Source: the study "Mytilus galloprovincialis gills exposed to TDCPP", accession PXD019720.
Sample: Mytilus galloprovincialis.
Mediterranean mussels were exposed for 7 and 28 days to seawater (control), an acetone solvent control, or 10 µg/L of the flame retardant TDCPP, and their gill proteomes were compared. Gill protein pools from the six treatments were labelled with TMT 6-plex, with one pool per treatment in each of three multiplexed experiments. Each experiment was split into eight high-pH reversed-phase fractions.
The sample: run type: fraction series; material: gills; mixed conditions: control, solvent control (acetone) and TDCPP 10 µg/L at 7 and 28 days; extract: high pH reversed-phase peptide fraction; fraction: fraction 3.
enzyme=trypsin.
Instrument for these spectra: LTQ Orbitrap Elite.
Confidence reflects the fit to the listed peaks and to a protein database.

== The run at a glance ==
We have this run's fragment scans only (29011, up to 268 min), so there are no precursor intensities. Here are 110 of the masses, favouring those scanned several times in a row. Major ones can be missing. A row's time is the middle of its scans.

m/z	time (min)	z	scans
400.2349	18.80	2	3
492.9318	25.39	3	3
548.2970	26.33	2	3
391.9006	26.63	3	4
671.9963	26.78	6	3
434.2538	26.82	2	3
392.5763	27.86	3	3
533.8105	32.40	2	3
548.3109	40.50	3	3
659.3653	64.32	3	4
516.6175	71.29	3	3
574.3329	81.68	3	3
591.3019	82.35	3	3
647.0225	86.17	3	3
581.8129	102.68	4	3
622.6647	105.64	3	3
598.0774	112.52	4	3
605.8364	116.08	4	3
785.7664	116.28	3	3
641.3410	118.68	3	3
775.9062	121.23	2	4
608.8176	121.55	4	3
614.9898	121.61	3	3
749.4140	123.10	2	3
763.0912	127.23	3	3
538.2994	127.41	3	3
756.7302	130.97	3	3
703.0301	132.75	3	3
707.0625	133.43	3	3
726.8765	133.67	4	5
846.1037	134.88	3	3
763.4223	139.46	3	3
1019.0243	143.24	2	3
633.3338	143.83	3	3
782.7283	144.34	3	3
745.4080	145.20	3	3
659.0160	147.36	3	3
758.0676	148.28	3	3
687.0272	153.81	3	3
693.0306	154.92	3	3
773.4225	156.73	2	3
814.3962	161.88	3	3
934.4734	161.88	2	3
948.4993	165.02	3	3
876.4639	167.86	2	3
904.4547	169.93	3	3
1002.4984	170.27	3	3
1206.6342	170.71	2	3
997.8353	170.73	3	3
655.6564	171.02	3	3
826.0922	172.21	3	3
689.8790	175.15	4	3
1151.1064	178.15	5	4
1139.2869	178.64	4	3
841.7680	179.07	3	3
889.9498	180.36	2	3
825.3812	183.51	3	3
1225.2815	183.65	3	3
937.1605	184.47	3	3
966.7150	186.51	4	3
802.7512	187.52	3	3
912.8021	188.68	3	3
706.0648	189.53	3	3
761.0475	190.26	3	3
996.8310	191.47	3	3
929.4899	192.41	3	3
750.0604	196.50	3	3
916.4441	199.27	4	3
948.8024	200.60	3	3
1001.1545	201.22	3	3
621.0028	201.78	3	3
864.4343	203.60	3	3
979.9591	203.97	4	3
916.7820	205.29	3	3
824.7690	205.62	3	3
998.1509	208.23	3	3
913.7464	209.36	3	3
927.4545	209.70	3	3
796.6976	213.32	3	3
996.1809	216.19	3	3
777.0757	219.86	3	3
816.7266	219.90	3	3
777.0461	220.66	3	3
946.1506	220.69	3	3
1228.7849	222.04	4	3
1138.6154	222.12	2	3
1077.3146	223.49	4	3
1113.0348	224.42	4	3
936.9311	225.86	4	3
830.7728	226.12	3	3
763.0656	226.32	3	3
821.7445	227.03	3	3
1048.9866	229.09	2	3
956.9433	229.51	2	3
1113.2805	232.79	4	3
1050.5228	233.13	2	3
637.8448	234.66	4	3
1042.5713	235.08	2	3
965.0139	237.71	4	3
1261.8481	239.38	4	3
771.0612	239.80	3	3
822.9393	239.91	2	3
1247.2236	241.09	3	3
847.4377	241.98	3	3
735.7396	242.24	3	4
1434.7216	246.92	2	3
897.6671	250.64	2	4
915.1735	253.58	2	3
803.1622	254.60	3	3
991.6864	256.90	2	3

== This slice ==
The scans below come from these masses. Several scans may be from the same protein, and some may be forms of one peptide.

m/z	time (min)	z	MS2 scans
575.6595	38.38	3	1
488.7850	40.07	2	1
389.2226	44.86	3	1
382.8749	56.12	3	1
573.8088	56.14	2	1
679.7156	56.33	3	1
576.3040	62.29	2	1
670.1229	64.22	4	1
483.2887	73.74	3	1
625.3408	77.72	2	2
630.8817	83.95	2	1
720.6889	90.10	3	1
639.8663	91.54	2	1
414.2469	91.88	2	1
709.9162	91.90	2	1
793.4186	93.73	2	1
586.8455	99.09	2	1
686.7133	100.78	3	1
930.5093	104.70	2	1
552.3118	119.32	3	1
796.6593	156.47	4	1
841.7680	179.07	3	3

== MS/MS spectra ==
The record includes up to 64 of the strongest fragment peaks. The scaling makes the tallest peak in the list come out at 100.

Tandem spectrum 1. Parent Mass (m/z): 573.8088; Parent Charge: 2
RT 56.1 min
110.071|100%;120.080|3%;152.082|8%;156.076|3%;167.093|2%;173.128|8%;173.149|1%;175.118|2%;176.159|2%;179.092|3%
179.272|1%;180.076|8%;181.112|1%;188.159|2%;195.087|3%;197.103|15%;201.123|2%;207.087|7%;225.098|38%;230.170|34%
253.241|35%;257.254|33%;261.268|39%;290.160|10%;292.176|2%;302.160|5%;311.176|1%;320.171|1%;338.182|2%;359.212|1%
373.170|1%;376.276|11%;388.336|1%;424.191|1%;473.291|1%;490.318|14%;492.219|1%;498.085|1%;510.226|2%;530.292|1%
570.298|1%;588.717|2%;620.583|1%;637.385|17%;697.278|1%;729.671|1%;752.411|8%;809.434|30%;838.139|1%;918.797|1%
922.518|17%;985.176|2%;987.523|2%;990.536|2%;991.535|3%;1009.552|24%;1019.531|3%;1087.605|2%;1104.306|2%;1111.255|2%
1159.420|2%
Likeliest peptide: HSIGDFNK[TMT6plex], 0.99
Peak identities:
| m/z | ion |
|---|---|
| 110.07 | imm H |
| 225.10 | b2 |
| 230.17 | tag ion |
| 809.43 | y5 |
| 1009.55 | y7 |
| 922.52 | y6 |
| 637.39 | y3 |
| 197.10 | a2 |
| 490.32 | y2 |
| 376.28 | y1 |
| 752.41 | y4 |
| 173.13 | SI-CO internal |
| 207.09 | b2-H2O |
| 991.54 | y7-H2O |
| 120.08 | imm F |
| 510.23 | b5 |
| 201.12 | SI internal |
| 338.18 | b3 |
| 492.22 | b5-H2O |
| 320.17 | b3-H2O |
| 473.29 | y2-NH3 |
| 373.17 | SIGD internal |

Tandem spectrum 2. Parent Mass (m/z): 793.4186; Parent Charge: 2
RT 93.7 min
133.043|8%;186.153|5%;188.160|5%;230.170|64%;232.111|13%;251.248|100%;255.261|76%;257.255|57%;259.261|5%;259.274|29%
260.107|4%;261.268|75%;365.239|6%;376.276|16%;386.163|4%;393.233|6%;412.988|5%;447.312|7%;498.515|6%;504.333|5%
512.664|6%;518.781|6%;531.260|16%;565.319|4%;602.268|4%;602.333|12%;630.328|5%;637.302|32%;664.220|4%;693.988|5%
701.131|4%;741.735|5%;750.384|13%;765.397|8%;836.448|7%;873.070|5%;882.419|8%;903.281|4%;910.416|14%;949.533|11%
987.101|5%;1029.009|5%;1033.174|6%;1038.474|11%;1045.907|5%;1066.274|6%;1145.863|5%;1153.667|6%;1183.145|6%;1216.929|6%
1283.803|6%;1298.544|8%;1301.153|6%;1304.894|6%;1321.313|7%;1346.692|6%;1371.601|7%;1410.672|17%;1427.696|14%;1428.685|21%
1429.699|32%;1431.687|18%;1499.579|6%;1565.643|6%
Likeliest peptide: [TMT6plex]-YEDLC[Carbamidomethyl]QTAK[TMT6plex], 0.90
Peak identities:
| m/z | ion |
|---|---|
| 230.17 | tag ion |
| 637.30 | b3 |
| 376.28 | y1 |
| 910.42 | b5 |
| 750.38 | b4 |
| 949.53 | y6 |
| 1038.47 | b6 |
| 882.42 | a5 |
| 133.04 | imm C(cam) |
| 447.31 | y2 |
| 836.45 | y5 |
| 365.24 | a1 |
| 393.23 | b1 |

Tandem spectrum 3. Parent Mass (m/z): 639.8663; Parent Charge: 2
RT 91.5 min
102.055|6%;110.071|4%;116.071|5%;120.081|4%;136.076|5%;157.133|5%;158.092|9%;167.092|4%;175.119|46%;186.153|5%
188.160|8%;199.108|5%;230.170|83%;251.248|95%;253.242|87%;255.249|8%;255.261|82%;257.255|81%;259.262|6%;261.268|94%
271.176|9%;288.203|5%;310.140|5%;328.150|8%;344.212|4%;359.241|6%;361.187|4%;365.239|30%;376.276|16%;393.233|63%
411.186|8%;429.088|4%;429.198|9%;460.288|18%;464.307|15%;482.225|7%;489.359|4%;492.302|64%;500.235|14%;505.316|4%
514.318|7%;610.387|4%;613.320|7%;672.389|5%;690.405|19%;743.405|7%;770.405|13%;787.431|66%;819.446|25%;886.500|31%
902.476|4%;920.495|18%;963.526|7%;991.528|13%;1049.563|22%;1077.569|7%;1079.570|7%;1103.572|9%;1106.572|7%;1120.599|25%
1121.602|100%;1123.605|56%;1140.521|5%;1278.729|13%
Likeliest peptide: [TMT6plex]-YVPTETAIR, 0.99
Peak identities:
| m/z | ion |
|---|---|
| 230.17 | tag ion |
| 787.43 | y7 |
| 492.30 | b2 |
| 393.23 | b1 |
| 175.12 | y1 |
| 886.50 | y8 |
| 365.24 | a1 |
| 819.45 | b5 |
| 690.41 | b4 |
| 920.50 | b6 |
| 460.29 | y4 |
| 464.31 | a2 |
| 500.24 | PTETA internal |
| 770.41 | y7-NH3 |
| 1278.73 | prec |
| 991.53 | b7 |
| 271.18 | y2-NH3 |
| 158.09 | y1-NH3 |
| 429.20 | PTET internal |
| 328.15 | PTE internal |
| 613.32 | PTETAI internal |
| 359.24 | y3 |
| 102.06 | imm E |
| 136.08 | imm Y |
| 672.39 | b4-H2O |
| 288.20 | y2 |
| 310.14 | PTE-H2O internal |
| 902.48 | b6-H2O |

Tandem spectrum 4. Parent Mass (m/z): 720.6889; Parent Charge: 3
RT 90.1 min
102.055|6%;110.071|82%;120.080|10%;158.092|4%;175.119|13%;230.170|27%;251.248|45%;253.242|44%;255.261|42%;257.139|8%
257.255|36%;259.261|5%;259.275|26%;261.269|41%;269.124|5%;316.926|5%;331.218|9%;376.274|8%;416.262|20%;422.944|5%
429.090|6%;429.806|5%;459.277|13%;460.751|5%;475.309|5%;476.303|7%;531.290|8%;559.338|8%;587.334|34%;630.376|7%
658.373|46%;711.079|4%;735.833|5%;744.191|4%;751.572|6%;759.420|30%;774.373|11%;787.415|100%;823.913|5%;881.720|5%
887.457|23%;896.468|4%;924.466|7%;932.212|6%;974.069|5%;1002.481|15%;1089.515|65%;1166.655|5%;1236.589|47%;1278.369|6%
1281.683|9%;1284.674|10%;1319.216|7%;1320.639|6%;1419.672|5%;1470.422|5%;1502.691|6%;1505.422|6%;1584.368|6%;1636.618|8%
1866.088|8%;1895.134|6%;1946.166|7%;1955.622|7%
Likeliest peptide: [TMT6plex]-TQQAEHFSDLNEDIQR, 0.99
Peak identities:
| m/z | ion |
|---|---|
| 787.42 | b5 |
| 110.07 | imm H |
| 1089.52 | y9 |
| 1236.59 | y10 |
| 658.37 | b4 |
| 587.33 | b3 |
| 759.42 | a5 |
| 230.17 | tag ion |
| 887.46 | y7 |
| 416.26 | y3 |
| 1002.48 | y8 |
| 459.28 | b2 |
| 175.12 | y1 |
| 774.37 | y6 |
| 120.08 | imm F |
| 331.22 | b1 |
| 531.29 | y4 |
| 257.14 | y4-H2O 2+ |
| 559.34 | a3 |
| 630.38 | a4 |
| 924.47 | b6 |
| 1502.69 | y12 |
| 102.06 | imm E |
| 158.09 | y1-NH3 |

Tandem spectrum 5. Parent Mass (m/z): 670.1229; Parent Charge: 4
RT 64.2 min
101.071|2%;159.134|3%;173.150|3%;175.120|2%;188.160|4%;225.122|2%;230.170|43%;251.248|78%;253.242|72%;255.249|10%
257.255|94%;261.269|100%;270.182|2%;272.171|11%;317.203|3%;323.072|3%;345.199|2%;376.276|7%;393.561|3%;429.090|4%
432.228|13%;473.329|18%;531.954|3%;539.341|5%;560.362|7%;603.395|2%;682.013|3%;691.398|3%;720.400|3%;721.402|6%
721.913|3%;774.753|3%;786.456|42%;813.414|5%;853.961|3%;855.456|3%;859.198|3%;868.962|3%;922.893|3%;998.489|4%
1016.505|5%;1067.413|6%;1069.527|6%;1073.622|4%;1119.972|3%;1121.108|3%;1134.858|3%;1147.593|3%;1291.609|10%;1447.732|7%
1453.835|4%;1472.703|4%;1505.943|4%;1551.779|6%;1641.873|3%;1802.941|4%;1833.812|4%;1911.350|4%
Likeliest peptide: [TMT6plex]-SDSK[TMT6plex]PETEDSK[TMT6plex]PESPK[TMT6plex], 0.99
Peak identities:
| m/z | ion |
|---|---|
| 230.17 | tag ion |
| 786.46 | y5 |
| 473.33 | y2 |
| 432.23 | b2 |
| 272.17 | y3-NH3 2+ |
| 376.28 | y1 |
| 560.36 | y3 |
| 1447.73 | b9 |
| 317.20 | b1 |

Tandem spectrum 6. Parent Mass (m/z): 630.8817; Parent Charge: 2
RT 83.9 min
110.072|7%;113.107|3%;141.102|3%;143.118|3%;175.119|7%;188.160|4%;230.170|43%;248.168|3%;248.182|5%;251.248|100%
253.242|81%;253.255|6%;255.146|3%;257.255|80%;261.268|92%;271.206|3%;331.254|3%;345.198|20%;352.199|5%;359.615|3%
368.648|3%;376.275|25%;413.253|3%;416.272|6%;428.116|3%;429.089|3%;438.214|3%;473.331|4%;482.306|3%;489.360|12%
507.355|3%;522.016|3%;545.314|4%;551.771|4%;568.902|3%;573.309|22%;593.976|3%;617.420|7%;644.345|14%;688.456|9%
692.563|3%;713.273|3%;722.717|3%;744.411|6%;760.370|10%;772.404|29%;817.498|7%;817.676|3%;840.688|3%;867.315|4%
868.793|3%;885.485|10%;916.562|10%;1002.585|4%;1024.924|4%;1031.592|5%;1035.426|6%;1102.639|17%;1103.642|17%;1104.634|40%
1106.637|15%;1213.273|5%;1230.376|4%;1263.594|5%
Likeliest peptide: [TMT6plex]-DVEAQIK[TMT6plex], 0.90
Peak identities:
| m/z | ion |
|---|---|
| 230.17 | tag ion |
| 772.40 | b5 |
| 376.28 | y1 |
| 573.31 | b3 |
| 345.20 | b1 |
| 644.35 | b4 |
| 489.36 | y2 |
| 885.49 | b6 |
| 916.56 | y6 |
| 688.46 | y4 |
| 617.42 | y3 |
| 817.50 | y5 |
| 416.27 | a2 |
| 744.41 | a5 |
| 545.31 | a3 |

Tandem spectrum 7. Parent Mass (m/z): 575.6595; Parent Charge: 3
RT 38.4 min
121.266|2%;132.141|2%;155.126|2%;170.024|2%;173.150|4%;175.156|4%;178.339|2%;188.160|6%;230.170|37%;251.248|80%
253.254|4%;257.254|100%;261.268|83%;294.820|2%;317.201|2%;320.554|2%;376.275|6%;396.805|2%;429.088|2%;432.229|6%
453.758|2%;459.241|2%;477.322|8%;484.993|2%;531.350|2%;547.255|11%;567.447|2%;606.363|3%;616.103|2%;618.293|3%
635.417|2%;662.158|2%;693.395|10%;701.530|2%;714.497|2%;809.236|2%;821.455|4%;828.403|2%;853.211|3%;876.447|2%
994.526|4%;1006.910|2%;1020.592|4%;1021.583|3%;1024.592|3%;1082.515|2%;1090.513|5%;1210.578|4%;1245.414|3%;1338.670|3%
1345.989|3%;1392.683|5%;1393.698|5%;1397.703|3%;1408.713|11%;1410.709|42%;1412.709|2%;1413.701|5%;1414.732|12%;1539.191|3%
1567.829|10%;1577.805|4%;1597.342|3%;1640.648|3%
Likeliest peptide: [TMT6plex]-SDDK[TMT6plex]QSETK[TMT6plex], 0.90
Peak identities:
| m/z | ion |
|---|---|
| 230.17 | tag ion |
| 547.26 | b3 |
| 693.40 | y4 |
| 477.32 | y2 |
| 432.23 | b2 |
| 376.28 | y1 |
| 821.46 | y5 |
| 606.36 | y3 |
| 317.20 | b1 |

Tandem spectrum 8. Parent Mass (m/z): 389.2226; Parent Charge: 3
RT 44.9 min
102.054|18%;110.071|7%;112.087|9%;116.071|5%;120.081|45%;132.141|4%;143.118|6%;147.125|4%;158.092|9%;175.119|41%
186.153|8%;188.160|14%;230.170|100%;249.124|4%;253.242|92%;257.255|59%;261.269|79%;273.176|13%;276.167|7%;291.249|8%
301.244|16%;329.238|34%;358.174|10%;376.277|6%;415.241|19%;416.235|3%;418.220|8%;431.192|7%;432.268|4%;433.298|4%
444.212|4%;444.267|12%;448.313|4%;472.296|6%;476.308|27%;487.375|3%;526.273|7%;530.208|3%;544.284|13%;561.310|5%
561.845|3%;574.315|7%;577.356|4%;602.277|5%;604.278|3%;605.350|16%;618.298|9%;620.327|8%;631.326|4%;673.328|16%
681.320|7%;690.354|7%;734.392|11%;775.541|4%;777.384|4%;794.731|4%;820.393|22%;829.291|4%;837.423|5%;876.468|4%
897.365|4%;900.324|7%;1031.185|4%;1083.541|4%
Likeliest peptide: [TMT6plex]-VFEETRR, 0.99
Peak identities:
| m/z | ion |
|---|---|
| 230.17 | tag ion |
| 120.08 | imm F |
| 175.12 | y1 |
| 329.24 | b1 |
| 476.31 | b2 |
| 820.39 | y6-NH3 |
| 415.24 | y3-NH3 |
| 102.05 | imm E |
| 301.24 | a1 |
| 605.35 | b3 |
| 673.33 | y5-NH3 |
| 544.28 | y4-NH3 |
| 734.39 | b4 |
| 158.09 | y1-NH3 |
| 112.09 | imm R-NH3 |
| 690.35 | y5 |
| 837.42 | y6 |
| 561.31 | y4 |
| 432.27 | y3 |
| 577.36 | a3 |
| 448.31 | a2 |

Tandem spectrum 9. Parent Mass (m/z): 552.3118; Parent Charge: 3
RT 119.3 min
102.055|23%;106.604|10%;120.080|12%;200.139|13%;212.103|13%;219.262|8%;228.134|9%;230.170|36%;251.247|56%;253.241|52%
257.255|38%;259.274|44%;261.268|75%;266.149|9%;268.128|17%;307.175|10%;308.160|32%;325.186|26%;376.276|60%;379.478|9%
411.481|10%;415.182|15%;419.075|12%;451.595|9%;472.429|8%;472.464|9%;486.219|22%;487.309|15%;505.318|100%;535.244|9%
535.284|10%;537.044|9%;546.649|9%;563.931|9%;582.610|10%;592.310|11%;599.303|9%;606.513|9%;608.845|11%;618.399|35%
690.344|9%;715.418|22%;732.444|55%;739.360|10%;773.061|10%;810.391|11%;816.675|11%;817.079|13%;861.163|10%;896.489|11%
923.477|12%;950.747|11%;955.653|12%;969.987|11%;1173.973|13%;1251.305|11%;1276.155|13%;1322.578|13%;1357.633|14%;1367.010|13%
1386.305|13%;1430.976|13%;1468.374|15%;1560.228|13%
Likeliest peptide: NPLPSTEAINLEK[TMT6plex], 0.99
Peak identities:
| m/z | ion |
|---|---|
| 505.32 | y2 |
| 376.28 | y1 |
| 732.44 | y4 |
| 230.17 | tag ion |
| 618.40 | y3 |
| 308.16 | b3-NH3 |
| 325.19 | b3 |
| 102.06 | imm E |
| 486.22 | PSTEA internal |
| 715.42 | y4-NH3 |
| 487.31 | y2-H2O |
| 415.18 | PSTE internal |
| 212.10 | b2 |
| 923.48 | b9 |
| 592.31 | b6-H2O |
| 810.39 | b8 |
| 739.36 | b7 |
| 307.18 | b3-H2O |
| 599.30 | PSTEAI internal |

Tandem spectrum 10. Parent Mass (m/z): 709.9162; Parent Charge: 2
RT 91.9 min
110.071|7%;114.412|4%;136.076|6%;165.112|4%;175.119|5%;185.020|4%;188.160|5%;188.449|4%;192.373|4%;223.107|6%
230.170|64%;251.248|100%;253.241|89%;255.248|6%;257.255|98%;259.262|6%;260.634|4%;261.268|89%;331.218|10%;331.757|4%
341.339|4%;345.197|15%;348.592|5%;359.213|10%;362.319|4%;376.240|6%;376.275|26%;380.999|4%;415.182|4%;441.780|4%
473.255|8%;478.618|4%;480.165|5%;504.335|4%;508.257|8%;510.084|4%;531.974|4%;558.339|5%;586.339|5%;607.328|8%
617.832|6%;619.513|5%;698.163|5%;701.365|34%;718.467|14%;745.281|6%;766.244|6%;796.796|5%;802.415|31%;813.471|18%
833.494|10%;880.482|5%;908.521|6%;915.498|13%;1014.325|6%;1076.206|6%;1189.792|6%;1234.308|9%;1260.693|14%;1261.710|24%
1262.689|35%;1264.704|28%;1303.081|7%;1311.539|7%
Likeliest peptide: [TMT6plex]-ENLDTIQK[TMT6plex], 0.90
Peak identities:
| m/z | ion |
|---|---|
| 230.17 | tag ion |
| 701.37 | b4 |
| 802.42 | b5 |
| 376.28 | y1 |
| 718.47 | y4 |
| 915.50 | b6 |
| 833.49 | y5 |
| 359.21 | b1 |
| 331.22 | a1 |
| 473.26 | b2 |
| 586.34 | b3 |
| 504.34 | y2 |

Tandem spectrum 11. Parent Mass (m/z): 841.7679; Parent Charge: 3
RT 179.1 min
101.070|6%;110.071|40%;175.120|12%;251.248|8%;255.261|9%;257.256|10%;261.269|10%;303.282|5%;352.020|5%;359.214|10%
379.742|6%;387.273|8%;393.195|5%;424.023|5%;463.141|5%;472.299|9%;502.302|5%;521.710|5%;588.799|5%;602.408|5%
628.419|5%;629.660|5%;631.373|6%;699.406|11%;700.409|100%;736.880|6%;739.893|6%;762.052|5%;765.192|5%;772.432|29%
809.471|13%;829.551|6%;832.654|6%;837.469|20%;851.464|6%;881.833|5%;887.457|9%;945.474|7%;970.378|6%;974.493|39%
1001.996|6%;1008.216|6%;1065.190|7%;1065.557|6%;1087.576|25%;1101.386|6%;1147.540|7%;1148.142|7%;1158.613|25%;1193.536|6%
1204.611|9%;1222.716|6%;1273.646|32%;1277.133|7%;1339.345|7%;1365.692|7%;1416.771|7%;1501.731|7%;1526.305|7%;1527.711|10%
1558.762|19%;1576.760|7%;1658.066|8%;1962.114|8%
Likeliest peptide: [TMT6plex]-ELLDHQGDIDALSDAAQDLVR, 0.99
Peak identities:
| m/z | ion |
|---|---|
| 700.41 | b4 |
| 110.07 | imm H |
| 974.49 | y9 |
| 1273.65 | y12 |
| 772.43 | y7 |
| 1087.58 | y10 |
| 1158.61 | y11 |
| 837.47 | b5 |
| 1558.76 | y15 |
| 809.47 | a5 |
| 175.12 | y1 |
| 359.21 | b1 |
| 472.30 | b2 |
| 887.46 | y8 |
| 387.27 | y3 |
| 1365.69 | b10 |
| 101.07 | imm Q |
| 502.30 | y4 |

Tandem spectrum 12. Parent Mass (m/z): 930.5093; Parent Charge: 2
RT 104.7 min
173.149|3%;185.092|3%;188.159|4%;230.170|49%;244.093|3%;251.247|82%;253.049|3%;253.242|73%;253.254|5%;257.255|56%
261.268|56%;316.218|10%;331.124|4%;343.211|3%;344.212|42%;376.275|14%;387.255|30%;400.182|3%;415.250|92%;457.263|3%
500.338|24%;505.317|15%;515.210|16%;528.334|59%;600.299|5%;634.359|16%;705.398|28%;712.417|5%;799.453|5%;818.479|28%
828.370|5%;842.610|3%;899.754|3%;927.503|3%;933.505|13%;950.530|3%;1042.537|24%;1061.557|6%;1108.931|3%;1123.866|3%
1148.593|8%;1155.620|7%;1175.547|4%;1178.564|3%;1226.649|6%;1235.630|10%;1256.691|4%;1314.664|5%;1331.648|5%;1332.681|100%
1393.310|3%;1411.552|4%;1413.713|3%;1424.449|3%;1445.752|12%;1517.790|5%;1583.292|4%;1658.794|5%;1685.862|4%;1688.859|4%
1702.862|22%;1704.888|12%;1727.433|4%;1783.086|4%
Likeliest peptide: [TMT6plex]-NALPSSQDIAEEK[TMT6plex], 0.99
Peak identities:
| m/z | ion |
|---|---|
| 1332.68 | y10 |
| 415.25 | b2 |
| 528.33 | b3 |
| 230.17 | tag ion |
| 344.21 | b1 |
| 387.26 | a2 |
| 818.48 | y5 |
| 705.40 | y4 |
| 1042.54 | b8 |
| 500.34 | a3 |
| 515.21 | PSSQD internal |
| 634.36 | y3 |
| 505.32 | y2 |
| 376.28 | y1 |
| 933.51 | y6 |
| 1445.75 | y11 |
| 1235.63 | y9 |
| 316.22 | a1 |
| 1148.59 | y8 |
| 1155.62 | b9 |
| 1226.65 | b10 |
| 1061.56 | y7 |
| 1314.66 | y10-H2O |
| 712.42 | b5 |
| 799.45 | b6 |
| 331.12 | SQD internal |
| 244.09 | QD internal |
| 400.18 | PSSQ internal |
| 185.09 | PS internal |
| 927.50 | b7 |

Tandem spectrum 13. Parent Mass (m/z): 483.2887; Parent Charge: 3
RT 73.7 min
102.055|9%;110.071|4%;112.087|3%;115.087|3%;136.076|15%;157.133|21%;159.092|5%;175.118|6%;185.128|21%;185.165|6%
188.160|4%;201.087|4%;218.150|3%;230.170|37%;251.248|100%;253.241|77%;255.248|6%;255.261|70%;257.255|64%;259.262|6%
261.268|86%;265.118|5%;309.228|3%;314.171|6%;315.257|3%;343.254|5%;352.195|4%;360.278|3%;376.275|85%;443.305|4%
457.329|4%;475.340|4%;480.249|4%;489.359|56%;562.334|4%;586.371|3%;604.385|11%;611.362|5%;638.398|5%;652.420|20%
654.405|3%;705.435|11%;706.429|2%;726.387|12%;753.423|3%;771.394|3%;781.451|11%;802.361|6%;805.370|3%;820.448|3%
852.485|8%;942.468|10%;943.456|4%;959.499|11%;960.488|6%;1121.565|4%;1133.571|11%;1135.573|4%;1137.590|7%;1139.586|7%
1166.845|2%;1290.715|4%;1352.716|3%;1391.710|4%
Likeliest peptide: [TMT6plex]-LREDTDLK[TMT6plex], 0.95
Peak identities:
| m/z | ion |
|---|---|
| 376.28 | y1 |
| 489.36 | y2 |
| 230.17 | tag ion |
| 604.39 | y3 |
| 959.50 | b6 |
| 705.44 | y4 |
| 942.47 | b6-NH3 |
| 102.06 | imm E |
| 343.25 | b1 |
| 480.25 | b6 2+ |
| 586.37 | y3-H2O |
| 315.26 | a1 |
| 112.09 | imm R-NH3 |

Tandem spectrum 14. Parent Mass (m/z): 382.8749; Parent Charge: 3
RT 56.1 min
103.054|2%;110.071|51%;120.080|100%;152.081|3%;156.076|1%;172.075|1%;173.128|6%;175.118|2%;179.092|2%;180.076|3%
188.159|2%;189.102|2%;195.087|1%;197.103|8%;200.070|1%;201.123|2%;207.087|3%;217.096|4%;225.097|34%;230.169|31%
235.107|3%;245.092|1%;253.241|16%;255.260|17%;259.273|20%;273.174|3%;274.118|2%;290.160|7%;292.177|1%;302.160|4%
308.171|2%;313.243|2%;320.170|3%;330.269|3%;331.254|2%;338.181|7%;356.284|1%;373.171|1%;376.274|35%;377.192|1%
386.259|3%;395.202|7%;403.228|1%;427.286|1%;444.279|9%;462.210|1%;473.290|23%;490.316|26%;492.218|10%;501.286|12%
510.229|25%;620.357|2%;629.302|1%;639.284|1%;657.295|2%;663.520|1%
Same neutral mass as scan 1, in a different charge state and at about the same time. Shared peaks include scan 1's b2, b3, b5, y1 and y2.
Likeliest peptide: HSIGDFNK[TMT6plex], 0.99
Peak identities:
| m/z | ion |
|---|---|
| 120.08 | imm F |
| 110.07 | imm H |
| 376.27 | y1 |
| 225.10 | b2 |
| 230.17 | tag ion |
| 490.32 | y2 |
| 510.23 | b5 |
| 473.29 | y2-NH3 |
| 492.22 | b5-H2O |
| 197.10 | a2 |
| 395.20 | b4 |
| 338.18 | b3 |
| 173.13 | SI-CO internal |
| 320.17 | b3-H2O |
| 207.09 | b2-H2O |
| 189.10 | b4-H2O 2+ |
| 201.12 | SI internal |
| 620.36 | y3-NH3 |
| 657.30 | b6 |
| 639.28 | b6-H2O |
| 629.30 | a6 |
| 373.17 | SIGD internal |
| 377.19 | b4-H2O |

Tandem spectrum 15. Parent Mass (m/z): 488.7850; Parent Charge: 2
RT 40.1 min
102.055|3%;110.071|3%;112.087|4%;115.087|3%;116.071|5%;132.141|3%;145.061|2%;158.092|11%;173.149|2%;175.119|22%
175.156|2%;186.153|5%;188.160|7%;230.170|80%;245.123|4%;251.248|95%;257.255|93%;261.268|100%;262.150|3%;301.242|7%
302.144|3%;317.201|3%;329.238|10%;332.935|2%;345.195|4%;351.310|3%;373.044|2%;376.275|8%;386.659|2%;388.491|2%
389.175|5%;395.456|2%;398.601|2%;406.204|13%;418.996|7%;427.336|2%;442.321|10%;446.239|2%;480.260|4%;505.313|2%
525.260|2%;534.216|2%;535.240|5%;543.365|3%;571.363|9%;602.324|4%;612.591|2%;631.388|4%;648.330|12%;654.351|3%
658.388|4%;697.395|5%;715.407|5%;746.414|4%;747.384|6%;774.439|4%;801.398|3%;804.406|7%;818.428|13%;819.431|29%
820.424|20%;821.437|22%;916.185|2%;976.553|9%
Likeliest peptide: [TMT6plex]-VIESGSR, 0.90
Peak identities:
| m/z | ion |
|---|---|
| 230.17 | tag ion |
| 175.12 | y1 |
| 406.20 | y4 |
| 648.33 | y6 |
| 158.09 | y1-NH3 |
| 442.32 | b2 |
| 329.24 | b1 |
| 571.36 | b3 |
| 976.55 | prec |
| 301.24 | a1 |
| 715.41 | b5 |
| 535.24 | y5 |
| 697.40 | b5-H2O |
| 389.18 | y4-NH3 |
| 245.12 | y2-NH3 |
| 112.09 | imm R-NH3 |
| 658.39 | b4 |
| 543.37 | a3 |
| 302.14 | y3-NH3 |
| 102.06 | imm E |
| 262.15 | y2 |

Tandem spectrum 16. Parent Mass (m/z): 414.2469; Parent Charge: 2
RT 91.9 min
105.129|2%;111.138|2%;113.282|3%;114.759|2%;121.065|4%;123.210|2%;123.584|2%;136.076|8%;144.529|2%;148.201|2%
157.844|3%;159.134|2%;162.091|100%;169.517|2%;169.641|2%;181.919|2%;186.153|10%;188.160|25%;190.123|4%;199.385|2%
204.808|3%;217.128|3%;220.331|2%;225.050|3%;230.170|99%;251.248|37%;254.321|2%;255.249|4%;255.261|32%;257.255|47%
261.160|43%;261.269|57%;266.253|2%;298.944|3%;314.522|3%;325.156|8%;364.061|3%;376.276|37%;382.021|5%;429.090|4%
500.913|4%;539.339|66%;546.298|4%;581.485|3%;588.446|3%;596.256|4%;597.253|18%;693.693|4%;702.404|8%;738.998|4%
Likeliest peptide: no peptide assigned

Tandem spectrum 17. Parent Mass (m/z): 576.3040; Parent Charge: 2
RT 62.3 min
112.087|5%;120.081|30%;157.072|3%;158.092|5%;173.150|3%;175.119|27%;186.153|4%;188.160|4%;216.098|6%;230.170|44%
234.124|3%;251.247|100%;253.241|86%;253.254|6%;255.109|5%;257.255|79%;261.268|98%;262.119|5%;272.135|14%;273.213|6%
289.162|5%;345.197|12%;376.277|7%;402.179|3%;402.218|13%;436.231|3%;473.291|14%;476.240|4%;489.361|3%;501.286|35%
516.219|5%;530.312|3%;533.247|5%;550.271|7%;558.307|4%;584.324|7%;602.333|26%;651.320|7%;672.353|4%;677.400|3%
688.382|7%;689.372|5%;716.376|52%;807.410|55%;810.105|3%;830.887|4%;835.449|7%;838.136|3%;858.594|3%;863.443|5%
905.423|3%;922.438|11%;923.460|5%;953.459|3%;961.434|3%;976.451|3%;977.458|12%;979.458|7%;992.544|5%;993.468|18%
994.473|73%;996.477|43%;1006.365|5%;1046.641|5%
Likeliest peptide: [TMT6plex]-DGVTNFNR, 0.99
Peak identities:
| m/z | ion |
|---|---|
| 807.41 | y7 |
| 716.38 | b5 |
| 230.17 | tag ion |
| 501.29 | b3 |
| 120.08 | imm F |
| 175.12 | y1 |
| 602.33 | b4 |
| 272.14 | y2-NH3 |
| 473.29 | a3 |
| 402.22 | b2 |
| 345.20 | b1 |
| 550.27 | y4 |
| 835.45 | a6 |
| 688.38 | a5 |
| 651.32 | y5 |
| 584.32 | b4-H2O |
| 158.09 | y1-NH3 |
| 533.25 | y4-NH3 |
| 863.44 | b6 |
| 289.16 | y2 |
| 112.09 | imm R-NH3 |
| 436.23 | y3 |

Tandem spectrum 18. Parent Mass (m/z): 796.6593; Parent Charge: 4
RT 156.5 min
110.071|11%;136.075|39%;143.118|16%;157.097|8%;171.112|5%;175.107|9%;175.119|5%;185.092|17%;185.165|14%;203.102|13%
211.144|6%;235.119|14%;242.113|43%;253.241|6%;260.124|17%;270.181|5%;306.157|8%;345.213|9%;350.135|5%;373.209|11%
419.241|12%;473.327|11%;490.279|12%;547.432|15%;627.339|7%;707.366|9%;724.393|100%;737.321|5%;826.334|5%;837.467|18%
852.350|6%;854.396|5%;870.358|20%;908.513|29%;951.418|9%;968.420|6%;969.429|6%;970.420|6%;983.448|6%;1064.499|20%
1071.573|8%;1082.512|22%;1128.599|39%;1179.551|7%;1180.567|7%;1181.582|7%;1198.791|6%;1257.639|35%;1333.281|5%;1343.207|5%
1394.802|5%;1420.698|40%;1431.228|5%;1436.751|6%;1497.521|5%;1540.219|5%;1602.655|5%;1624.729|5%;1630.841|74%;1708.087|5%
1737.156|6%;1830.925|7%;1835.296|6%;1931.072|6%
Likeliest peptide: TTGIVLDSGDGVTHTVPIYEGYALPHAIMR, 0.99
Peak identities:
| m/z | ion |
|---|---|
| 724.39 | y6 |
| 1630.84 | y14 |
| 242.11 | b3-H2O |
| 1420.70 | y12 |
| 1128.60 | y10 |
| 136.08 | imm Y |
| 1257.64 | y11 |
| 908.51 | y8 |
| 837.47 | y7 |
| 260.12 | b3 |
| 185.09 | b2-H2O |
| 143.12 | GI-CO internal |
| 235.12 | PH internal |
| 203.10 | b2 |
| 490.28 | y4 |
| 419.24 | y3 |
| 110.07 | imm H |
| 373.21 | b4 |
| 345.21 | a4 |
| 175.11 | a2 |
| 707.37 | y6-NH3 |
| 157.10 | GV internal |
| 306.16 | y2 |
| 1071.57 | y9 |
| 627.34 | y5 |
| 211.14 | PI internal |
| 171.11 | GI internal |
| 175.12 | y1 |
| 350.14 | YEG internal |
| 270.18 | GIV internal |

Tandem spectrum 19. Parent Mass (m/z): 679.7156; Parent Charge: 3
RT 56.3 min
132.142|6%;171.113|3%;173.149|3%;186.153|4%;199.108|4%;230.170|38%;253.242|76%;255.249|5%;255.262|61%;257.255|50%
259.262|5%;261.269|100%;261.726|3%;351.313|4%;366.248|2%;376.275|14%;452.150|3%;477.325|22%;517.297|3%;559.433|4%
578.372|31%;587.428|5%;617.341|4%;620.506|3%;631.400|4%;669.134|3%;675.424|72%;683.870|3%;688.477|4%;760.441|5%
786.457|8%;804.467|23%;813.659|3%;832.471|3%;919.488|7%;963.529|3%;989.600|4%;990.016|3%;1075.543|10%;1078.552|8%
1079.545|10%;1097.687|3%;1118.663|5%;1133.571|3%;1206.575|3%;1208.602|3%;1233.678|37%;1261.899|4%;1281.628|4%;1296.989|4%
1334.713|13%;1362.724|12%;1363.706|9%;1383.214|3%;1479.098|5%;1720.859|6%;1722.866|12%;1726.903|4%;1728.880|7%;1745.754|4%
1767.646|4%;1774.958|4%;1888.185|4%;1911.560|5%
Likeliest peptide: [TMT6plex]-K[TMT6plex]TTEAEDEPTTK[TMT6plex], 0.99
Peak identities:
| m/z | ion |
|---|---|
| 675.42 | y4 |
| 230.17 | tag ion |
| 1233.68 | b7 |
| 578.37 | y3 |
| 804.47 | y5 |
| 477.33 | y2 |
| 376.28 | y1 |
| 1334.71 | a8 |
| 1362.72 | b8 |
| 786.46 | y5-H2O |
| 919.49 | y6 |
| 587.43 | b1 |
| 1118.66 | b6 |
| 617.34 | b7 2+ |
| 559.43 | a1 |
| 688.48 | b2 |
| 989.60 | b5 |

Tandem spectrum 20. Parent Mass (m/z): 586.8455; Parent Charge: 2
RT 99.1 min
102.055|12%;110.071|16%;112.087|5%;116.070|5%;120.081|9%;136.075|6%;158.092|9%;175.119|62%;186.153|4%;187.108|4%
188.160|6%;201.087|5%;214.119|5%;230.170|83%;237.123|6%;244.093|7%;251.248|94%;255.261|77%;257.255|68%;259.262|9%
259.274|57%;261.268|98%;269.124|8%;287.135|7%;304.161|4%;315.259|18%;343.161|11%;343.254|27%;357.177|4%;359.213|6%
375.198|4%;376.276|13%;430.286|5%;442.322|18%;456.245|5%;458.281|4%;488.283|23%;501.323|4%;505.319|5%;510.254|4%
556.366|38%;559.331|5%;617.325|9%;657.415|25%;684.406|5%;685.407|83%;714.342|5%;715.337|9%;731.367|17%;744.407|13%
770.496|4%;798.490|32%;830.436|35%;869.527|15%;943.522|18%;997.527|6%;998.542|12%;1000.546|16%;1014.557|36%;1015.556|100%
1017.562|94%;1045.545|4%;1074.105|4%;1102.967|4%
Likeliest peptide: [TMT6plex]-LVNELAER, 0.99
Peak identities:
| m/z | ion |
|---|---|
| 230.17 | tag ion |
| 685.41 | b4 |
| 175.12 | y1 |
| 556.37 | b3 |
| 830.44 | y7 |
| 798.49 | b5 |
| 343.25 | b1 |
| 657.42 | a4 |
| 488.28 | y4 |
| 442.32 | b2 |
| 315.26 | a1 |
| 731.37 | y6 |
| 869.53 | b6 |
| 102.06 | imm E |
| 343.16 | VNE internal |
| 617.33 | y5 |
| 158.09 | y1-NH3 |
| 287.14 | y2-NH3 |
| 456.25 | VNEL internal |
| 112.09 | imm R-NH3 |
| 714.34 | y6-NH3 |
| 357.18 | NEL internal |
| 770.50 | a5 |
| 304.16 | y2 |
| 375.20 | y3 |

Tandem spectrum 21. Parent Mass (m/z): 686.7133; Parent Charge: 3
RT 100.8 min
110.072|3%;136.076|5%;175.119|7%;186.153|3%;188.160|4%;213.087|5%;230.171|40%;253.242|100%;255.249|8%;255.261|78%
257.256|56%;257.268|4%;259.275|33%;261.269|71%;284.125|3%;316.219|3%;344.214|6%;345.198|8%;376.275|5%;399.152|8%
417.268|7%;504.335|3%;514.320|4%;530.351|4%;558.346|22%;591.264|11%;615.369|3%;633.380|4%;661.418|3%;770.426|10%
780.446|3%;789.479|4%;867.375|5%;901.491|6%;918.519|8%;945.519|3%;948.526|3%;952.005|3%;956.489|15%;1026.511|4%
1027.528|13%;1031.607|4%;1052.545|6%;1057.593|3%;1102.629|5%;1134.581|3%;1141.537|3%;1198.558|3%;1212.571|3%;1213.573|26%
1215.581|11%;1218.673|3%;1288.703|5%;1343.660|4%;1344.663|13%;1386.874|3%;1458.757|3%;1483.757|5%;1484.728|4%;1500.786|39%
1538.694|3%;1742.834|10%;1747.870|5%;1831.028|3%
Likeliest peptide: [TMT6plex]-NTLPDADAIEQEK[TMT6plex]R, 0.99
Peak identities:
| m/z | ion |
|---|---|
| 230.17 | tag ion |
| 1500.79 | y11 |
| 558.35 | b3 |
| 956.49 | b7 |
| 1027.53 | b8 |
| 770.43 | b5 |
| 399.15 | PDAD internal |
| 918.52 | y5 |
| 175.12 | y1 |
| 417.27 | a2 |
| 901.49 | y5-NH3 |
| 344.21 | b1 |
| 1483.76 | y11-NH3 |
| 1288.70 | y9 |
| 530.35 | a3 |
| 789.48 | y4 |
| 1031.61 | y6 |
| 284.13 | PDA internal |
| 615.37 | QEK[TMT6plex] internal |
| 661.42 | y3 |
| 316.22 | a1 |

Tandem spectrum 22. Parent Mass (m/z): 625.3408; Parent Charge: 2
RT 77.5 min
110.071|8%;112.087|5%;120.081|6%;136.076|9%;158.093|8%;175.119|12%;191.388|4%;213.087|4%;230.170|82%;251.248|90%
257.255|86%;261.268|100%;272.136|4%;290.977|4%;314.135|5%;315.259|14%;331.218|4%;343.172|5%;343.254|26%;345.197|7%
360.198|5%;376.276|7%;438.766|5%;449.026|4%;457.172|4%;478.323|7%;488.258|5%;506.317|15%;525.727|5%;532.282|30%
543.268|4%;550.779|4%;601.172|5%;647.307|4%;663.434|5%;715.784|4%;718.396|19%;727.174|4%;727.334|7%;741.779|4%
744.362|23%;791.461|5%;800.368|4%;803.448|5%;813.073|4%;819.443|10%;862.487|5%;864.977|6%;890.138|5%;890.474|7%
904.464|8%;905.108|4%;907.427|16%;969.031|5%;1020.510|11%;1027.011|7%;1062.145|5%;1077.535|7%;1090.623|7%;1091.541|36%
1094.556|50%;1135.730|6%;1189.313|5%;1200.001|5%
Likeliest peptide: [TMT6plex]-LYPDTAAGGR, 0.99
Peak identities:
| m/z | ion |
|---|---|
| 230.17 | tag ion |
| 532.28 | y6 |
| 343.25 | b1 |
| 744.36 | y8 |
| 718.40 | b4 |
| 907.43 | y9 |
| 506.32 | b2 |
| 315.26 | a1 |
| 175.12 | y1 |
| 819.44 | b5 |
| 136.08 | imm Y |
| 158.09 | y1-NH3 |
| 890.47 | b6 |
| 727.33 | y8-NH3 |
| 478.32 | a2 |
| 112.09 | imm R-NH3 |
| 360.20 | y4 |
| 343.17 | y4-NH3 |
| 314.14 | PDT internal |
| 862.49 | a6 |
| 272.14 | y3-NH3 |
| 647.31 | y7 |

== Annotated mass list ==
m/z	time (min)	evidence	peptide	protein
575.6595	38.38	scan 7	[TMT6plex]-SDDK[TMT6plex]QSETK[TMT6plex]	5'-AMP-activated protein kinase subunit beta-1 (A0A8B6BQ82)
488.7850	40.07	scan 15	[TMT6plex]-VIESGSR	protein-tyrosine-phosphatase (A0A8B6BWG4)
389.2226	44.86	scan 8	[TMT6plex]-VFEETRR	Peroxidase (A0A8B6GSJ9)
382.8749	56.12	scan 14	HSIGDFNK[TMT6plex]	Thymosin beta (A0A8B6DFA7)
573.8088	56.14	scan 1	HSIGDFNK[TMT6plex]	Thymosin beta (A0A8B6DFA7)
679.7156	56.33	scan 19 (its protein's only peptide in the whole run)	[TMT6plex]-K[TMT6plex]TTEAEDEPTTK[TMT6plex]	DNA-(apurinic or apyrimidinic site) endonuclease (A0A8B6E5F8) (rests on one peptide)
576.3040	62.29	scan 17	[TMT6plex]-DGVTNFNR	Thymosin beta (A0A8B6DFA7)
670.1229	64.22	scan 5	[TMT6plex]-SDSK[TMT6plex]PETEDSK[TMT6plex]PESPK[TMT6plex]	5'-AMP-activated protein kinase subunit beta-1 (A0A8B6BQ82)
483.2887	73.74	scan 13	[TMT6plex]-LREDTDLK[TMT6plex]	Nesprin-1 (A0A8B6F2T3)
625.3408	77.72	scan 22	[TMT6plex]-LYPDTAAGGR	Nesprin-1 (A0A8B6F2T3)
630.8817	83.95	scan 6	[TMT6plex]-DVEAQIK[TMT6plex]	Nesprin-1 (A0A8B6F2T3)
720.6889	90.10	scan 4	[TMT6plex]-TQQAEHFSDLNEDIQR	Nesprin-1 (A0A8B6F2T3)
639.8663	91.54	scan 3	[TMT6plex]-YVPTETAIR	Doublecortin domain-containing protein (A0A8B6D304)
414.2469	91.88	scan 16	unlabelled	-
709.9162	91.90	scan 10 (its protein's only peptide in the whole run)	[TMT6plex]-ENLDTIQK[TMT6plex]	4-hydroxyphenylpyruvate dioxygenase (A0A8B6BF89) (rests on one peptide)
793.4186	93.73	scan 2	[TMT6plex]-YEDLC[Carbamidomethyl]QTAK[TMT6plex]	Nesprin-1 (A0A8B6F2T3)
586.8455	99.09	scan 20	[TMT6plex]-LVNELAER	Nesprin-1 (A0A8B6F2T3)
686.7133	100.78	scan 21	[TMT6plex]-NTLPDADAIEQEK[TMT6plex]R	Thymosin beta (A0A8B6DFA7)
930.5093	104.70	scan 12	[TMT6plex]-NALPSSQDIAEEK[TMT6plex]	Thymosin beta (A0A8B6DFA7)
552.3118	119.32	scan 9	NPLPSTEAINLEK[TMT6plex]	Thymosin beta (A0A8B6DFA7)
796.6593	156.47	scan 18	TTGIVLDSGDGVTHTVPIYEGYALPHAIMR	a variant or close relative of Actin (A0A8B6GYR0)
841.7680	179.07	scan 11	[TMT6plex]-ELLDHQGDIDALSDAAQDLVR	Nesprin-1 (A0A8B6F2T3)

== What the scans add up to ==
- Scans 1, 9, 12, 14, 17 and 21: 5 peptides of Thymosin beta (MGAL_10B004180, A0A8B6DFA7). These scans cover residues 111-124, 130-137, 149-161, 206-213 and 225-237 of its 240 residues.
- Scans 2, 4, 6, 11, 13, 20 and 22: 7 peptides of Nesprin-1 (MGAL_10B088968, A0A8B6F2T3). These scans cover residues 209-224, 616-622, 833-840, 1197-1206, 1326-1334, 1686-1706 and 3171-3178 of its 3531 residues.
- Scans 5 and 7: 2 peptides of 5'-AMP-activated protein kinase subunit beta-1 (MGAL_10B085667, A0A8B6BQ82). These scans cover residues 67-75 and 80-95 of its 347 residues.